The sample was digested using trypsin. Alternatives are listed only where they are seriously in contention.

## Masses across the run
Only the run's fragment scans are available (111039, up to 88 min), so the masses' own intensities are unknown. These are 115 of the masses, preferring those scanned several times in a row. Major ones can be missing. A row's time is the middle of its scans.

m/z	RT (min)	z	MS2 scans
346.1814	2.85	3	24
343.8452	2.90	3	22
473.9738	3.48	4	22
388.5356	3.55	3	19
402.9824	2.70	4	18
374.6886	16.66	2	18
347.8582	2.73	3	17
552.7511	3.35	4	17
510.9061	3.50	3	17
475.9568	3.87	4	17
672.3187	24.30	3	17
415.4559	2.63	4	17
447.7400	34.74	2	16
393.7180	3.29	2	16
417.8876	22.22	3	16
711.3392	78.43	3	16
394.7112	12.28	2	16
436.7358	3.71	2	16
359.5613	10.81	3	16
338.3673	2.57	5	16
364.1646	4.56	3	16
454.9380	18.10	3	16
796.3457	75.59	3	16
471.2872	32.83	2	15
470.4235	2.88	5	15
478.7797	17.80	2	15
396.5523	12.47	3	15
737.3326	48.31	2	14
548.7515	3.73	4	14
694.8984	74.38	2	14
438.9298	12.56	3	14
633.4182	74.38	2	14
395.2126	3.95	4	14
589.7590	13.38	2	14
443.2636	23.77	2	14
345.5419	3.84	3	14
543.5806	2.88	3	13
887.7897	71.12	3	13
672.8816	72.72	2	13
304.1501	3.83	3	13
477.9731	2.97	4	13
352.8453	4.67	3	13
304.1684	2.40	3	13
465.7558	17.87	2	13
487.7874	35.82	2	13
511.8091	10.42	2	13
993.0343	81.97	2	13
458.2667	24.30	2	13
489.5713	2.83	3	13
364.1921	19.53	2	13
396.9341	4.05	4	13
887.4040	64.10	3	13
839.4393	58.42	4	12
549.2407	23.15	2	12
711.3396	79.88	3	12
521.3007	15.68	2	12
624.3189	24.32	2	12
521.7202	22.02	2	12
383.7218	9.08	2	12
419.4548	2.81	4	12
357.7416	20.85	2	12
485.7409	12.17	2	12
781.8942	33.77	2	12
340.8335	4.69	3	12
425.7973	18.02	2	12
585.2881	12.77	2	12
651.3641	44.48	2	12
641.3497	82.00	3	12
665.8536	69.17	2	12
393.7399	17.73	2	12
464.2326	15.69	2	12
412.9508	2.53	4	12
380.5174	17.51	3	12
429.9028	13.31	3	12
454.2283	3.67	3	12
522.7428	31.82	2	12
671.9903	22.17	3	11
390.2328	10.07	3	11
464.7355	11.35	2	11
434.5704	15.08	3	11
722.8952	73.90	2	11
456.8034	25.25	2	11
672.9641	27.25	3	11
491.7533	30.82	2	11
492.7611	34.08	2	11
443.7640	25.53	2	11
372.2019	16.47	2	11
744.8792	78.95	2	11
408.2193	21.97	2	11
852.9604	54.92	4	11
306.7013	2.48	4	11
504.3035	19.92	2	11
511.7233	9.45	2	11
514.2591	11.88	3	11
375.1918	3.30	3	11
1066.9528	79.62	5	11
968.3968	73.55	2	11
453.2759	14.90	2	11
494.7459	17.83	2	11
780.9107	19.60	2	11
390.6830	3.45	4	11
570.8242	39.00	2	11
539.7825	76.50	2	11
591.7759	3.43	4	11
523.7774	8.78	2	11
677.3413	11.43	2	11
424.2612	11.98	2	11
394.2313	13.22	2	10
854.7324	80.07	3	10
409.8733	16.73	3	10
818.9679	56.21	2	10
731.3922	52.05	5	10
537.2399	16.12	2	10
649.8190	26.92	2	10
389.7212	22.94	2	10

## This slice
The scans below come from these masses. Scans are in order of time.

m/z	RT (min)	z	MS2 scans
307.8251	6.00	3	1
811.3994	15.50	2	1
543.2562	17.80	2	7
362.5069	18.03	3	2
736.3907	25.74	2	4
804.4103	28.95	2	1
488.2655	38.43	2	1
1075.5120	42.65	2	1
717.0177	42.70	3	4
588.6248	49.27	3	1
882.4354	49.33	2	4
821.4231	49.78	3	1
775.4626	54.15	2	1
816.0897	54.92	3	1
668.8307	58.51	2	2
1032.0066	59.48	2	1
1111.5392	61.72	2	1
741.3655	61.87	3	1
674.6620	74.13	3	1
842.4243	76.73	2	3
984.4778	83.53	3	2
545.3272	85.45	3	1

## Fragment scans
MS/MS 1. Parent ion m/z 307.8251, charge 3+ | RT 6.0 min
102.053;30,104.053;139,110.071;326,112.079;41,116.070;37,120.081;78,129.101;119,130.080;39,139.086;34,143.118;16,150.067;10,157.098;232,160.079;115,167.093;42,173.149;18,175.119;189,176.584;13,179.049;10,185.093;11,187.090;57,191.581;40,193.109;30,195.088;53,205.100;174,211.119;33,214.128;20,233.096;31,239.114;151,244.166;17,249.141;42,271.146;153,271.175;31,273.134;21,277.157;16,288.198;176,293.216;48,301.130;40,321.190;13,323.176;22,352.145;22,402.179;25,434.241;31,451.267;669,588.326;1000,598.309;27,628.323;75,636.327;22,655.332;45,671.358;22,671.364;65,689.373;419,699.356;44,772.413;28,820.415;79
Plausible peptides:
1. TMTHYLR (confidence 99%)
Fragment ions:
175.119,y1 +R
451.267,y3 +YL
588.326,y4 +H
689.373,y5 +T
820.415,y6 +M
233.096,b2 +TM
271.175,y2-NH3
434.241,y3-NH3
671.364,y5-H2O
205.100,a2
211.119,int TH-CO
239.114,int TH
273.134,int HY-CO
277.157,int YL
301.130,int HY
402.179,int THY
104.053,immonium M
110.071,immonium H

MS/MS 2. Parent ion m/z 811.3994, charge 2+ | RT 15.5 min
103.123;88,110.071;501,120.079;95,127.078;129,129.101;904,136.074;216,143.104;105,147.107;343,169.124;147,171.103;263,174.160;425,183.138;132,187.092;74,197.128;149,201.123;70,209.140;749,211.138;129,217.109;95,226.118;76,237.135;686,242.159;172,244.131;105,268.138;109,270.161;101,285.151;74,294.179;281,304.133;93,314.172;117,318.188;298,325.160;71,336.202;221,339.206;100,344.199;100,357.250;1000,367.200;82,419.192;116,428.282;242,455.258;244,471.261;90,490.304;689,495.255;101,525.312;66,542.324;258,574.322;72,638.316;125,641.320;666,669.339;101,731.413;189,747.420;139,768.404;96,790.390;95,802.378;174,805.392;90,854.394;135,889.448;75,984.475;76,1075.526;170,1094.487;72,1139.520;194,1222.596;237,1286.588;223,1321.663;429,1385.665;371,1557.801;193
Plausible peptides:
1. HVVFGEVTDGM(ox)STVK (confidence 90%)
Fragment ions:
638.316,y6
854.394,y8 +TD
1139.520,y11 +GEV
1286.588,y12 +F
1385.665,y13 +V
237.135,b2 +HV
336.202,b3 +V
669.339,b6 +FGE
768.404,b7 +V
984.475,b9 +TD
129.101,y1-H2O
574.322,y6-CH4SO
790.390,y8-CH4SO
419.192,y8-NH3++
1075.526,y11-CH4SO
1222.596,y12-CH4SO
1321.663,y13-CH4SO
318.188,b3-H2O
209.140,a2
110.071,immonium H
120.079,immonium F

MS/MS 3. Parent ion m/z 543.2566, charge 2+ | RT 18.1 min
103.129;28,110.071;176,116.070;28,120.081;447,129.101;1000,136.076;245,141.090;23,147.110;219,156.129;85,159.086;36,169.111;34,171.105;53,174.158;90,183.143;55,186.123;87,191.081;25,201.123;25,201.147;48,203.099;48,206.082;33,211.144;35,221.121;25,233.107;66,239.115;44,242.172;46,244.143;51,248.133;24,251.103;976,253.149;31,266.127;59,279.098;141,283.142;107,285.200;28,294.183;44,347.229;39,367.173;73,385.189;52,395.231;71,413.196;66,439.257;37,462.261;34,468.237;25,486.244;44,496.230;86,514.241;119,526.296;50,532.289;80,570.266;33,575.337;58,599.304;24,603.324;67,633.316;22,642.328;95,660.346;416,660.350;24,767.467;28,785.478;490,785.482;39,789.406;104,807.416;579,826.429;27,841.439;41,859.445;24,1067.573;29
Plausible peptides:
1. DYFGAHTFK (confidence 99%)
Fragment ions:
147.110,y1 +K
294.183,y2 +F
395.231,y3 +T
532.289,y4 +H
603.324,y5 +A
660.346,y6 +G
807.416,y7 +F
279.098,b2 +DY
129.101,y1-H2O
642.328,y6-H2O
789.406,y7-H2O
251.103,a2
239.115,int HT
266.127,int GAH
367.173,int GAHT
413.196,int FGAH
110.071,immonium H
120.081,immonium F
136.076,immonium Y

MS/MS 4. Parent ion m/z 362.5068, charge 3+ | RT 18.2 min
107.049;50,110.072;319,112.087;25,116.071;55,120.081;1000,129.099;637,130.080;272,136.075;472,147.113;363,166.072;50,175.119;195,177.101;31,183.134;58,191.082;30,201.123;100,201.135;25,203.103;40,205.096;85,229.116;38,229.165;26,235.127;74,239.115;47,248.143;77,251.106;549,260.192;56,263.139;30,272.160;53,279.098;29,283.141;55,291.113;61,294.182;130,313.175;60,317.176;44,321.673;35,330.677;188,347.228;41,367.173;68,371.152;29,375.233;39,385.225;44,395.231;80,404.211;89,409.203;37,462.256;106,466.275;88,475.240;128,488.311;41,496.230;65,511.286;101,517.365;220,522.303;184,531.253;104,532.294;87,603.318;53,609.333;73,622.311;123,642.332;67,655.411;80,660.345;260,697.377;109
The same neutral mass as scan 3, at another charge and at about the same time. Recurring here: scan 3's b2, y1, y2, y3, y4, y5 and y6.
Plausible peptides:
1. DYFGAHTFK (confidence 99%)
Fragment ions:
147.113,y1 +K
294.182,y2 +F
395.231,y3 +T
532.294,y4 +H
603.318,y5 +A
660.345,y6 +G
330.677,y6++
404.211,y7++ +F
279.098,b2 +DY
642.332,y6-H2O
321.673,y6-H2O++
251.106,a2
177.101,int FG-CO
205.096,int FG
239.115,int HT
367.173,int GAHT
110.072,immonium H
120.081,immonium F
136.075,immonium Y

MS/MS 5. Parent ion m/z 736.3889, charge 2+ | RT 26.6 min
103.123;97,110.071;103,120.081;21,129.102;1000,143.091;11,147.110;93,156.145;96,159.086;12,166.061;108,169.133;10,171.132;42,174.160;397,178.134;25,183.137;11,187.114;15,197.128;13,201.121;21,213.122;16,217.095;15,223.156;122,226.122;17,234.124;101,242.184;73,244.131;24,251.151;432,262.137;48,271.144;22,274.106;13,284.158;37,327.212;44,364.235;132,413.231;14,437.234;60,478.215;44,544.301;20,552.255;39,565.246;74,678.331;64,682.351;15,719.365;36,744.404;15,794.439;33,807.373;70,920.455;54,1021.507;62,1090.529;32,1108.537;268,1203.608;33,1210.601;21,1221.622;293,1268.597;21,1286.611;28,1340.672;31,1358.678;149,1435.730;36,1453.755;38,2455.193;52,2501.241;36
Plausible peptides:
1. LHLSTIELSSEDK (confidence 99%)
Fragment ions:
147.110,y1 +K
262.137,y2 +D
478.215,y4 +SE
565.246,y5 +S
678.331,y6 +L
807.373,y7 +E
920.455,y8 +I
1021.507,y9 +T
1108.537,y10 +S
1221.622,y11 +L
1358.678,y12 +H
251.151,b2 +LH
364.235,b3 +L
794.439,b7
129.102,y1-H2O
244.131,y2-H2O
1090.529,y10-H2O
1203.608,y11-H2O
1340.672,y12-H2O
223.156,a2
201.121,int LS
110.071,immonium H

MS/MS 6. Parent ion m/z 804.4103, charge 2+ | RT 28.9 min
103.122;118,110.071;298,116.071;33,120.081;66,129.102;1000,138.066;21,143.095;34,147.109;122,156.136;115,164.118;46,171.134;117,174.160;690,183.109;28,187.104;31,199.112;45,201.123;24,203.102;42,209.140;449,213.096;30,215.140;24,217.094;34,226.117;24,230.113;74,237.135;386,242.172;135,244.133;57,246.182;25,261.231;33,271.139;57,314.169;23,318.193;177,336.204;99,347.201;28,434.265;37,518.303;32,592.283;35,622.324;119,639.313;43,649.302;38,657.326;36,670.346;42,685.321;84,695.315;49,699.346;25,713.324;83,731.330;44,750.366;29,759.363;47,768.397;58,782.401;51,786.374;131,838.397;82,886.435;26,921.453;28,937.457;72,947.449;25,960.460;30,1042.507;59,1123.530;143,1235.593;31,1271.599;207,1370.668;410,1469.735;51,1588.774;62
Plausible peptides:
1. HVVFGEVTDGMSTVK isolated at M+2 (confidence 90%)
Fragment ions:
246.182,y2 +VK
434.265,y4 +ST
622.324,y6 +GM
838.397,y8 +TD
1123.530,y11 +GEV
237.135,b2 +HV
336.204,b3 +V
768.397,b7
129.102,y1-H2O
318.193,b3-H2O
209.140,a2
110.071,immonium H
120.081,immonium F

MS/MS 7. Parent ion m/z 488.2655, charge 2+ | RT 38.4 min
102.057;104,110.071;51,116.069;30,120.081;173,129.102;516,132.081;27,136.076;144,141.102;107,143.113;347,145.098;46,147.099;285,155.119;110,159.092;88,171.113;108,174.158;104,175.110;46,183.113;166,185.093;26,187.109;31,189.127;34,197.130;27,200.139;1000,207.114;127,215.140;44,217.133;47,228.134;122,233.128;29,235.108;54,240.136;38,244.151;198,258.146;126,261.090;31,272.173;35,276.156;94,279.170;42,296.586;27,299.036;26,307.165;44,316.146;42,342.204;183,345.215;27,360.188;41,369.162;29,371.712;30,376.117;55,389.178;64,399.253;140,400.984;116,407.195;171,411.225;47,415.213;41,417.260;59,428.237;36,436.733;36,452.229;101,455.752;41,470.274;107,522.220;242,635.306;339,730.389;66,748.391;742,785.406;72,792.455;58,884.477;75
Plausible peptides:
1. NILLDMEK (confidence 75%)
Fragment ions:
276.156,y2 +EK
407.195,y3 +M
522.220,y4 +D
635.306,y5 +L
748.391,y6 +L
228.134,b2 +NI
129.102,y1-H2O
258.146,y2-H2O
200.139,a2
342.204,int LLD
376.117,int DME

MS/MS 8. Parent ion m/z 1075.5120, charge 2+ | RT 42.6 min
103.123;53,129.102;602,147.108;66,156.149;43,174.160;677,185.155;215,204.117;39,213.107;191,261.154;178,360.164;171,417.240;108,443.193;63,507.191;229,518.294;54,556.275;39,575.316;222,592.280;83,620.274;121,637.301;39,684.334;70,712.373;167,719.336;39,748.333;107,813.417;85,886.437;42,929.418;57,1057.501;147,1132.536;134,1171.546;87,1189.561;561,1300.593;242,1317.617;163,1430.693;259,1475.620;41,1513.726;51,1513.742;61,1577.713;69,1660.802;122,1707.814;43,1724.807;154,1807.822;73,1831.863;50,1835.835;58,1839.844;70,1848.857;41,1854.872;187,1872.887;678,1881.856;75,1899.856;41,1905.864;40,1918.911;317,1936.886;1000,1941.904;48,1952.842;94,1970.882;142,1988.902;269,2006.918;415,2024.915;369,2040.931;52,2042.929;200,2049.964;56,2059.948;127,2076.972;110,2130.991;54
Plausible peptides:
1. VIPDFM(ox)LQGGDFTHGTGVGGK isolated at M+1 (confidence 90%)
Fragment ions:
261.154,y3 +GGK
417.240,y5 +GV
518.294,y6 +T
575.316,y7 +G
712.373,y8 +H
813.417,y9 +T
1132.536,y12 +GDF
1317.617,y14 +QG
1430.693,y15 +L
1577.713,y16 +M(ox)
1724.807,y17 +F
1839.844,y18 +D
1936.886,y19 +P
2049.964,y20 +I
719.336,b6
1189.561,b11
129.102,y1-H2O
1300.593,y14-NH3
1513.742,y16-CH4SO
1660.802,y17-CH4SO
1707.814,y17-NH3
1872.887,y19-CH4SO
1918.911,y19-H2O
1057.501,b10-NH3
1171.546,b11-H2O
507.191,int PDFM(ox)
620.274,int PDFM(ox)L
748.333,int PDFM(ox)LQ

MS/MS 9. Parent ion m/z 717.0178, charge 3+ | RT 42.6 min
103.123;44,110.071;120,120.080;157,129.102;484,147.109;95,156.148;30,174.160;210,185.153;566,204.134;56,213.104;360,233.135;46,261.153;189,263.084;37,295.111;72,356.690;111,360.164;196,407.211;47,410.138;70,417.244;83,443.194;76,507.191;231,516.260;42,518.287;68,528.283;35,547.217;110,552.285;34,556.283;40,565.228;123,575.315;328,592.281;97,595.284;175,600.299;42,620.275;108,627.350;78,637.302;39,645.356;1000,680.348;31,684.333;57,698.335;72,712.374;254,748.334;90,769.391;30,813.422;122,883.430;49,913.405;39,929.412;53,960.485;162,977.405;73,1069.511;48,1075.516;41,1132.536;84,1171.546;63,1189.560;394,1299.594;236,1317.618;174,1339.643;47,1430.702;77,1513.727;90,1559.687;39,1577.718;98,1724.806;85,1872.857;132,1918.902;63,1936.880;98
Plausible peptides:
1. VIPDFM(ox)LQGGDFTHGTGVGGK (confidence 99%)
Fragment ions:
204.134,y2 +GK
261.153,y3 +G
417.244,y5 +GV
575.315,y7 +GT
712.374,y8 +H
356.690,y8++
813.422,y9 +T
407.211,y9++
1075.516,y11 +DF
1132.536,y12 +G
595.284,y13++ +G
1317.618,y14 +Q
1430.702,y15 +L
1724.806,y17 +FM(ox)
1936.880,y19 +PD
960.485,b8
1189.560,b11 +GGD
129.102,y1-H2O
1171.546,b11-H2O
410.138,int DFM(ox)
507.191,int PDFM(ox)
620.275,int PDFM(ox)L
748.334,int PDFM(ox)LQ
110.071,immonium H
120.080,immonium F

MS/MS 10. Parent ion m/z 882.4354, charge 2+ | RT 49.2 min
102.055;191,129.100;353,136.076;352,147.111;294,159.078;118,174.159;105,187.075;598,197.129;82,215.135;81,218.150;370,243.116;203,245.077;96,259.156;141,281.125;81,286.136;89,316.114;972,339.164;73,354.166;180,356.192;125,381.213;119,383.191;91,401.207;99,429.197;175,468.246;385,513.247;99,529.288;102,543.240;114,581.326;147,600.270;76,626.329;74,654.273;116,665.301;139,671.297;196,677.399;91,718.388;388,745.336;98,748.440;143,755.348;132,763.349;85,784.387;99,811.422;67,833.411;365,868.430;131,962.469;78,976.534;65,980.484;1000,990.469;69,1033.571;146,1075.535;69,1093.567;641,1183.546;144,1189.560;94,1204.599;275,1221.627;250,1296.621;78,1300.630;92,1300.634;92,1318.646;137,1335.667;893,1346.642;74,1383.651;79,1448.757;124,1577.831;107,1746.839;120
Plausible peptides:
1. ADEINQIFDHISYAK (confidence 99%)
Fragment ions:
147.111,y1 +K
218.150,y2 +A
381.213,y3 +Y
468.246,y4 +S
581.326,y5 +I
718.388,y6 +H
833.411,y7 +D
980.484,y8 +F
1093.567,y9 +I
1221.627,y10 +Q
1335.667,y11 +N
1448.757,y12 +I
316.114,b3 +ADE
429.197,b4 +I
543.240,b5 +N
671.297,b6 +Q
784.387,b7 +I
1183.546,b10 +FDH
1296.621,b11 +I
1383.651,b12 +S
962.469,y8-H2O
1204.599,y10-NH3
1318.646,y11-NH3
654.273,b6-NH3
159.078,a2
245.077,int DE
356.192,int INQ
513.247,int IFDH
102.055,immonium E
136.076,immonium Y

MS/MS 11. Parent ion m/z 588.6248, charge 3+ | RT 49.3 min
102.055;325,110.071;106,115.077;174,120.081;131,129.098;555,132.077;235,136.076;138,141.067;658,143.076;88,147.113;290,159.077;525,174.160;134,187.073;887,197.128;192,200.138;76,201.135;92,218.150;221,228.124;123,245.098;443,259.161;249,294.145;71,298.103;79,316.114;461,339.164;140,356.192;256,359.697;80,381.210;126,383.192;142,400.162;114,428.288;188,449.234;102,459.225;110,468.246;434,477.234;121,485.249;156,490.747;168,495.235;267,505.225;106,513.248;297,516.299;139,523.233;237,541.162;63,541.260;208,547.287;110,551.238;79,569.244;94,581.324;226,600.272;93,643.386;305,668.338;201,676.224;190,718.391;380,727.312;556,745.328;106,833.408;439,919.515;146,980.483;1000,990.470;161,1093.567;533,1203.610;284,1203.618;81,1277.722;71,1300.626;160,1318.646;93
The same neutral mass as scan 10, in a different charge state and at about the same time. Recurring here: scan 10's y2, y3, y4, y5, y6, y7, y8 and y9.
Plausible peptides:
1. ADEINQIFDHISYAK (confidence 99%)
Fragment ions:
147.113,y1 +K
218.150,y2 +A
381.210,y3 +Y
468.246,y4 +S
581.324,y5 +I
718.391,y6 +H
359.697,y6++
833.408,y7 +D
980.483,y8 +F
490.747,y8++
1093.567,y9 +I
547.287,y9++
668.338,y11++ +NQ
187.073,b2 +AD
316.114,b3 +E
200.138,y2-H2O
1203.618,y10-H2O
1318.646,y11-NH3
298.103,b3-H2O
159.077,a2
356.192,int INQ
400.162,int FDH
513.248,int IFDH
102.055,immonium E
110.071,immonium H
120.081,immonium F
136.076,immonium Y

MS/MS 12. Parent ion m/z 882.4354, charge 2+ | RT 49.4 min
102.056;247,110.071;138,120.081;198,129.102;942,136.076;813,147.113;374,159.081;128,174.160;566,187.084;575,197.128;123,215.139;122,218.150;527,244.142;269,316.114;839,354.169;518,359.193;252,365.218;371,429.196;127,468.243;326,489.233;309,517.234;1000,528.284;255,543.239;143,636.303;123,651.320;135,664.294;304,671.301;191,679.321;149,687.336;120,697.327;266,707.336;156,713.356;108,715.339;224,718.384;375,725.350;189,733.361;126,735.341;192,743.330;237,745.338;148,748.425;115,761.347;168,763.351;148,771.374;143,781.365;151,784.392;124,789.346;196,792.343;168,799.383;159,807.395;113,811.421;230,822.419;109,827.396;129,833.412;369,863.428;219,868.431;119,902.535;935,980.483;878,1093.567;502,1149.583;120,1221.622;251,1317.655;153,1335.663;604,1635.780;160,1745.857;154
Same precursor as scan 10 and at about the same time. Recurring here: scan 10's y2, y4, y6, y7, y8, y9, y10 and y11.
Plausible peptides:
1. ADEINQIFDHISYAK (confidence 99%)
Fragment ions:
147.113,y1 +K
218.150,y2 +A
468.243,y4 +SY
718.384,y6 +HI
833.412,y7 +D
980.483,y8 +F
1093.567,y9 +I
1221.622,y10 +Q
1335.663,y11 +N
316.114,b3 +ADE
429.196,b4 +I
543.239,b5 +N
671.301,b6 +Q
784.392,b7 +I
129.102,y1-H2O
1317.655,y11-H2O
102.056,immonium E
110.071,immonium H
120.081,immonium F
136.076,immonium Y

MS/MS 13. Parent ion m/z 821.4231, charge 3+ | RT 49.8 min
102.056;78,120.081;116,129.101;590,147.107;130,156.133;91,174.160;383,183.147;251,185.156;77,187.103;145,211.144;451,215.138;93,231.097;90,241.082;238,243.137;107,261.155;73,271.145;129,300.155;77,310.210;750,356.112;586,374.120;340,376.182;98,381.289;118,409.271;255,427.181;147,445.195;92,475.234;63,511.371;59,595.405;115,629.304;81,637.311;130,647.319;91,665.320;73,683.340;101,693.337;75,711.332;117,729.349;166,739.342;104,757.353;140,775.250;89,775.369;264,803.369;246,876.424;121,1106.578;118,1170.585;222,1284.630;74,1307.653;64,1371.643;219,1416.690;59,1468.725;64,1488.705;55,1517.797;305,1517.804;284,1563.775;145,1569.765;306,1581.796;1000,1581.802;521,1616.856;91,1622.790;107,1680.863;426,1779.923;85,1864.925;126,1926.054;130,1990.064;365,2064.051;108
Plausible peptides:
1. EEDVPLVVPISNPEHLEM(ox)IGTK (confidence 90%)
Fragment ions:
1170.585,y10
1284.630,y11 +N
1371.643,y12 +S
1581.796,y14 +PI
1680.863,y15 +V
1779.923,y16 +V
1990.064,y18 +PL
374.120,b3 +EED
129.101,y1-H2O
1106.578,y10-CH4SO
1307.653,y12-CH4SO
1517.797,y14-CH4SO
1563.775,y14-H2O
1616.856,y15-CH4SO
241.082,b2-H2O
356.112,b3-H2O
665.320,b6-H2O
102.056,a1
231.097,a2
310.210,int VPL

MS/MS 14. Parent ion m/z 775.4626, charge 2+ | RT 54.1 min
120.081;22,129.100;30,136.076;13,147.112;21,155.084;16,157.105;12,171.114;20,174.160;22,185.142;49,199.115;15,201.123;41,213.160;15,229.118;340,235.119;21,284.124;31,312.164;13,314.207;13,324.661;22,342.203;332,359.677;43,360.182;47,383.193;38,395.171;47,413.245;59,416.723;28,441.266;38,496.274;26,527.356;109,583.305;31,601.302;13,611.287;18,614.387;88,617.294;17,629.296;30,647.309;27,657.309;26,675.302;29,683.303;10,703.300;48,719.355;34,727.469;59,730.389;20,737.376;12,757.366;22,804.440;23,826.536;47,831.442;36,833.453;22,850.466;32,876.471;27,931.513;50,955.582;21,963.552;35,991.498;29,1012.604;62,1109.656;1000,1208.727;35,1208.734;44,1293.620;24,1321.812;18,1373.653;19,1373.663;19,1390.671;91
Plausible peptides:
1. VEIVPGEVISPGLIK (confidence 99%)
Fragment ions:
147.112,y1 +K
527.356,y5
614.387,y6 +S
727.469,y7 +I
826.536,y8 +V
955.582,y9 +E
1012.604,y10 +G
1109.656,y11 +P
1208.727,y12 +V
1321.812,y13 +I
229.118,b2 +VE
342.203,b3 +I
441.266,b4 +V
201.123,a2
314.207,a3
171.114,int GL
213.160,int IV
284.124,int PGE
383.193,int VPGE
496.274,int PGEVI
583.305,int PGEVIS

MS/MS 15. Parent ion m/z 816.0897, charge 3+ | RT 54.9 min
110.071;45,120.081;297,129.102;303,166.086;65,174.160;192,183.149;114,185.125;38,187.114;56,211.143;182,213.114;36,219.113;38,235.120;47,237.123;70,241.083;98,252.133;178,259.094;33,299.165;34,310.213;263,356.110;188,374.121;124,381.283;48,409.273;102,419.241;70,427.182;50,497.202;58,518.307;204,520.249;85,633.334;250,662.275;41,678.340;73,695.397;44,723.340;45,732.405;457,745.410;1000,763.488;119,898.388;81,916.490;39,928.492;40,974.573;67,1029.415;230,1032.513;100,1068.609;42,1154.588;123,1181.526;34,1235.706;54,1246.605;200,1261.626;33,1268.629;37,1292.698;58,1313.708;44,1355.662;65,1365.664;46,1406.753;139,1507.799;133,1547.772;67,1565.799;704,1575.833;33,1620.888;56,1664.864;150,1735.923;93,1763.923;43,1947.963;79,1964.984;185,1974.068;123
Compared with scan 13, the neutral mass is about 16.00 Da lighter. Shared peaks include scan 13's b3. Moved by the same mass: scan 13's y10 to 1154.588, y11 to 1268.629, y12 to 1355.662, y14 to 1565.799, y15 to 1664.864.
Plausible peptides:
1. EEDVPLVVPISNPEHLEMIGTK (confidence 99%)
Fragment ions:
678.340,y6
928.492,y8 +HL
1154.588,y10 +PE
1268.629,y11 +N
1355.662,y12 +S
1565.799,y14 +PI
1664.864,y15 +V
1763.923,y16 +V
1974.068,y18 +PL
259.094,b2 +EE
374.121,b3 +D
129.102,y1-H2O
1547.772,y14-H2O
241.083,b2-H2O
356.110,b3-H2O
310.213,int VPL
110.071,immonium H

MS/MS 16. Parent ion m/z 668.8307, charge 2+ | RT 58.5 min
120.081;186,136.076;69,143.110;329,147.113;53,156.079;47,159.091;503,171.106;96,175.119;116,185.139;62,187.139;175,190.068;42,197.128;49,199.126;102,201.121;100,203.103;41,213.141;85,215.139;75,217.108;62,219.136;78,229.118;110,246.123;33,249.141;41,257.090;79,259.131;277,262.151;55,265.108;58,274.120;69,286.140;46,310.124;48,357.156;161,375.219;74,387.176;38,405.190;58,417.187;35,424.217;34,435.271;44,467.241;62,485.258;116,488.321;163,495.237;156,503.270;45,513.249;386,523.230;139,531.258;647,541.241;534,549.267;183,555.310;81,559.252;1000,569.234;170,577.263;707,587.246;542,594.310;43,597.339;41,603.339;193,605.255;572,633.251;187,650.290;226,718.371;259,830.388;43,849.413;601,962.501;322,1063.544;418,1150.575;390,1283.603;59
Plausible peptides:
1. WSTLMDDLISR (confidence 99%)
Fragment ions:
175.119,y1 +R
262.151,y2 +S
488.321,y4 +LI
603.339,y5 +D
718.371,y6 +D
849.413,y7 +M
962.501,y8 +L
1063.544,y9 +T
1150.575,y10 +S
274.120,b2 +WS
357.156,b3-H2O
246.123,a2
159.091,immonium W

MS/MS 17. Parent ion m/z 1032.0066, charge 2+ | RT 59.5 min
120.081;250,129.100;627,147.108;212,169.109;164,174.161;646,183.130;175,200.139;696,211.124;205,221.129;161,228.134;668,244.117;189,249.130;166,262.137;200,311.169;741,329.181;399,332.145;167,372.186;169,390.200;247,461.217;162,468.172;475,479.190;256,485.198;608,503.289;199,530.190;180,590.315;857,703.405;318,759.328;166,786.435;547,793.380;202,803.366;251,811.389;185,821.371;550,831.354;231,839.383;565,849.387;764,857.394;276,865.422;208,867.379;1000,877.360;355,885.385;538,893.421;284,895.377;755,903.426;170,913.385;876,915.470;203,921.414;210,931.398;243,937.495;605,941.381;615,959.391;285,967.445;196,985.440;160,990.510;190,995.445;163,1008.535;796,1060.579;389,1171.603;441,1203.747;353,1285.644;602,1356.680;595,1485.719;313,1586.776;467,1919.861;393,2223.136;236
Plausible peptides:
1. NLTFTEANYASFISLQDK isolated at M+1 (confidence 99%)
Fragment ions:
262.137,y2 +DK
390.200,y3 +Q
503.289,y4 +L
590.315,y5 +S
703.405,y6 +I
937.495,y8 +SF
1008.535,y9 +A
1171.603,y10 +Y
1285.644,y11 +N
1356.680,y12 +A
1485.719,y13 +E
1586.776,y14 +T
228.134,b2 +NL
329.181,b3 +T
372.186,y3-H2O
311.169,b3-H2O
200.139,a2
120.081,immonium F

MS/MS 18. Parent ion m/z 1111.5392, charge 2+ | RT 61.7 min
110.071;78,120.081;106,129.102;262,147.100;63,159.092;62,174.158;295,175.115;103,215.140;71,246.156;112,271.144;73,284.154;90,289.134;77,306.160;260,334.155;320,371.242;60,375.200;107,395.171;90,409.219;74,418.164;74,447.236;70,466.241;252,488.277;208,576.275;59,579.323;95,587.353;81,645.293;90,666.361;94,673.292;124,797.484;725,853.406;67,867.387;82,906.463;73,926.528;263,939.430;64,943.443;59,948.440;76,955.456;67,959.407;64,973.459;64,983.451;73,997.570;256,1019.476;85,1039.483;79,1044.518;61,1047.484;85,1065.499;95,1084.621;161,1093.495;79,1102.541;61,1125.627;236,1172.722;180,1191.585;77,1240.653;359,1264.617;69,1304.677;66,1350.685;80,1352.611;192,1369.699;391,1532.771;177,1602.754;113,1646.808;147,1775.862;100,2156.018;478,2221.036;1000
Plausible peptides:
1. WFIENYEDQAEPLVIEAR (confidence 99%)
Fragment ions:
246.156,y2 +AR
375.200,y3 +E
488.277,y4 +I
587.353,y5 +V
797.484,y7 +PL
926.528,y8 +E
997.570,y9 +A
1125.627,y10 +Q
1240.653,y11 +D
1369.699,y12 +E
1532.771,y13 +Y
1646.808,y14 +N
1775.862,y15 +E
334.155,b2 +WF
447.236,b3 +I
576.275,b4 +E
673.292,b5-NH3
306.160,a2
1102.541,precursor-H2O++
120.081,immonium F
159.092,immonium W

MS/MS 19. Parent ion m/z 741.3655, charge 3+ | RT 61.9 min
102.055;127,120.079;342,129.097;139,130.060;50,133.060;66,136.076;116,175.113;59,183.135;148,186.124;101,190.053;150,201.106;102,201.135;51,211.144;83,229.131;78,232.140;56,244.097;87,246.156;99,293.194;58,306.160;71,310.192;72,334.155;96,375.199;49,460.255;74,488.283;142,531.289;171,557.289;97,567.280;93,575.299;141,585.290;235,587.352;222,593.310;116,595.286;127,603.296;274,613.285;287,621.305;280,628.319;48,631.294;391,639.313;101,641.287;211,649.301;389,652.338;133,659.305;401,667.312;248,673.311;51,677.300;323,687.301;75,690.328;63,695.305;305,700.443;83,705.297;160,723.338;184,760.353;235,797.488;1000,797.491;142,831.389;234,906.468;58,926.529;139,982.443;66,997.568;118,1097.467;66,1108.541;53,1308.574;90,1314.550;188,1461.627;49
Same neutral mass as scan 18, in a different charge state and at about the same time. Recurring here: that scan's b2, y2, y3, y4, y5, y7, y8 and y9.
Plausible peptides:
1. WFIENYEDQAEPLVIEAR (confidence 99%)
Fragment ions:
246.156,y2 +AR
375.199,y3 +E
488.283,y4 +I
587.352,y5 +V
700.443,y6 +L
797.488,y7 +P
926.529,y8 +E
997.568,y9 +A
334.155,b2 +WF
690.328,b5 +IEN
1097.467,b8 +YED
229.131,y2-NH3
306.160,a2
102.055,immonium E
120.079,immonium F
136.076,immonium Y

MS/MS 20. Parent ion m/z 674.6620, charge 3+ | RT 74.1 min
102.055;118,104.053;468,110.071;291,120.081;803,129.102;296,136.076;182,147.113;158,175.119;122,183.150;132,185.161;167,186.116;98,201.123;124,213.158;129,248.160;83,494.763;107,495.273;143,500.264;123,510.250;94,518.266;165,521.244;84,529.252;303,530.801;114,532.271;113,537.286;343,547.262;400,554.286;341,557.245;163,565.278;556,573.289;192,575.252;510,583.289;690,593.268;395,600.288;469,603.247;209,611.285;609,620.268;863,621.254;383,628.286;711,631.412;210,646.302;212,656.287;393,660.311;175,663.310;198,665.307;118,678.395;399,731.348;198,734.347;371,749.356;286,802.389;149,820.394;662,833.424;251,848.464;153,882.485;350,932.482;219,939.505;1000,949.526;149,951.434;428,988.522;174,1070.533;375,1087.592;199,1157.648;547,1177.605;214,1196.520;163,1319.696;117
Plausible peptides:
1. HPDNITAAMMGGFVGSFLR isolated at M+1 (confidence 90%)
Fragment ions:
175.119,y1 +R
678.395,y6
882.485,y8 +GF
939.505,y9 +G
1070.533,y10 +M
749.356,b7
820.394,b8 +A
951.434,b9 +M
1196.520,b12 +MGG
660.311,b6-H2O
731.348,b7-H2O
802.389,b8-H2O
104.053,immonium M
110.071,immonium H
120.081,immonium F

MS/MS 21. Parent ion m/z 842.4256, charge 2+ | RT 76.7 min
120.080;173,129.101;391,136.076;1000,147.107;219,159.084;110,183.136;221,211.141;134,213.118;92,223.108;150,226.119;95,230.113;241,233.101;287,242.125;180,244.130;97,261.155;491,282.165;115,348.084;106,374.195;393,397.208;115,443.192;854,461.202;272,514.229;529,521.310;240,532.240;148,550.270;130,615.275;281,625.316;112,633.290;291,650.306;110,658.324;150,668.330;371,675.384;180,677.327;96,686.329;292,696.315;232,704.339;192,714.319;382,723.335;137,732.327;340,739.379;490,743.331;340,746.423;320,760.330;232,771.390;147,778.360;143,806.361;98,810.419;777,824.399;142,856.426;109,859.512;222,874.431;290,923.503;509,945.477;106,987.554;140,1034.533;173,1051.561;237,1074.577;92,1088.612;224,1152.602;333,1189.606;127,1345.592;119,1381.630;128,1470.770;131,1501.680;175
Plausible peptides:
1. (pyro)-QVYSATQLAAM(ox)FINK (confidence 99%)
Fragment ions:
261.155,y2 +NK
521.310,y4 +FI
739.379,y6 +AM(ox)
810.419,y7 +A
923.503,y8 +L
1051.561,y9 +Q
1152.602,y10 +T
461.202,b4
532.240,b5 +A
633.290,b6 +T
874.431,b8 +QL
945.477,b9 +A
129.101,y1-H2O
244.130,y2-NH3
675.384,y6-CH4SO
746.423,y7-CH4SO
1034.533,y9-NH3
1088.612,y10-CH4SO
443.192,b4-H2O
514.229,b5-H2O
615.275,b6-H2O
743.331,b7-H2O
856.426,b8-H2O
230.113,int TQ
120.080,immonium F
136.076,immonium Y

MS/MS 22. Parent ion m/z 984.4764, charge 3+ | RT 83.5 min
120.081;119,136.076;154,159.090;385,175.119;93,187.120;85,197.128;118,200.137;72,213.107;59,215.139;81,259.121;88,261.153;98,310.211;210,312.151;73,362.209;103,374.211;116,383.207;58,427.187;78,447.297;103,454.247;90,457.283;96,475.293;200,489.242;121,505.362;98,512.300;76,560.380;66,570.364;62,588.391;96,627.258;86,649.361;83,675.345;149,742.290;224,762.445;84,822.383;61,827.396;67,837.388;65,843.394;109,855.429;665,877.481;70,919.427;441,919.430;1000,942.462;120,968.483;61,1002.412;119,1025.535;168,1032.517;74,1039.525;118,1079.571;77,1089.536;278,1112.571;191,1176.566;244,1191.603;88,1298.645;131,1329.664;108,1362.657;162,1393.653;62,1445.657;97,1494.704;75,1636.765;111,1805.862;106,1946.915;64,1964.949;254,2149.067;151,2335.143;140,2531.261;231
Plausible peptides:
1. LTLFLPDVDAEDIM(ox)WSGLPM(ox)SVDQAR (confidence 99%)
Fragment ions:
175.119,y1 +R
374.211,y3 +QA
489.242,y4 +D
675.345,y6 +SV
822.383,y7 +M(ox)
919.430,y8 +P
1032.517,y9 +L
1089.536,y10 +G
1176.566,y11 +S
1362.657,y12 +W
215.139,b2 +LT
475.293,b4 +LF
1329.664,b12
855.429,y8-CH4SO
1025.535,y10-CH4SO
1298.645,y12-CH4SO
197.128,b2-H2O
310.211,b3-H2O
457.283,b4-H2O
570.364,b5-H2O
447.297,a4
362.209,int TLF
120.081,immonium F
159.090,immonium W
Further peaks fit a co-eluting peptide: VQDWTNVVVAYEPVWAIGTGLAATSDDAQDIHHSIR (4+), giving b10 1112.571, y12 1393.653, y13 1494.704, y15 1636.765, y19 1964.949, y21 2149.067, y22 2335.143, y24 2531.261

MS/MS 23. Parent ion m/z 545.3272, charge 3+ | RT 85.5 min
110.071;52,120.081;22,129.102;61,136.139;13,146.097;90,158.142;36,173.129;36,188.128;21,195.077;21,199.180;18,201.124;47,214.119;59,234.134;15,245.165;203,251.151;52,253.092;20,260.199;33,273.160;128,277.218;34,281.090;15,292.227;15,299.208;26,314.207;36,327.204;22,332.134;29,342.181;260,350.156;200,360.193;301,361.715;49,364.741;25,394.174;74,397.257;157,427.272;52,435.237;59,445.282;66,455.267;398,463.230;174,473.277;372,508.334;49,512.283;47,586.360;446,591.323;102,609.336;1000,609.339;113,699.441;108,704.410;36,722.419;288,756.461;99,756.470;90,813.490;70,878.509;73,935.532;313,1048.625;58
Plausible peptides:
1. (+26)-VFSILLGGVIPDHLK (confidence 90%)
Fragment ions:
260.199,y2 +LK
397.257,y3 +H
512.283,y4 +D
609.336,y5 +P
722.419,y6 +I
361.715,y6++
878.509,y8 +GV
935.532,y9 +G
1048.625,y10 +L
273.160,b2 +(+26)-VF
360.193,b3 +S
473.277,b4 +I
586.360,b5 +L
699.441,b6 +L
756.470,b7 +G
813.490,b8 +G
129.102,y1-H2O
591.323,y5-H2O
704.410,y6-H2O
342.181,b3-H2O
455.267,b4-H2O
245.165,a2
445.282,a4
173.129,int SI-CO
201.124,int SI
214.119,int GGV
251.151,int HL
253.092,int DH
314.207,int SIL
327.204,int LGGV
463.230,int IPDH
110.071,immonium H
120.081,immonium F

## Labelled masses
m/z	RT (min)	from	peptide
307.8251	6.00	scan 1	TMTHYLR
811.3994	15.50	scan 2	HVVFGEVTDGM(ox)STVK
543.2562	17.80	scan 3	DYFGAHTFK
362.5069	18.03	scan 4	DYFGAHTFK
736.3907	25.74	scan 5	LHLSTIELSSEDK
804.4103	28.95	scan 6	HVVFGEVTDGMSTVK isolated at M+2
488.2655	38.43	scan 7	NILLDMEK (uncertain)
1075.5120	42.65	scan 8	VIPDFM(ox)LQGGDFTHGTGVGGK isolated at M+1
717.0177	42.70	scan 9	VIPDFM(ox)LQGGDFTHGTGVGGK
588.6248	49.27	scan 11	ADEINQIFDHISYAK
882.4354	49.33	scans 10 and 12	ADEINQIFDHISYAK
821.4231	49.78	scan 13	EEDVPLVVPISNPEHLEM(ox)IGTK
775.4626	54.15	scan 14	VEIVPGEVISPGLIK
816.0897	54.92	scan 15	EEDVPLVVPISNPEHLEMIGTK
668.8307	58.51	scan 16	WSTLMDDLISR
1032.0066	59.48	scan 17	NLTFTEANYASFISLQDK isolated at M+1
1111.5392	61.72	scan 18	WFIENYEDQAEPLVIEAR
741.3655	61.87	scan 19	WFIENYEDQAEPLVIEAR
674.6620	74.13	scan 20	HPDNITAAMMGGFVGSFLR isolated at M+1
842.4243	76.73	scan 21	(pyro)-QVYSATQLAAM(ox)FINK
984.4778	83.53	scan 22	LTLFLPDVDAEDIM(ox)WSGLPM(ox)SVDQAR
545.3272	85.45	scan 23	(+26)-VFSILLGGVIPDHLK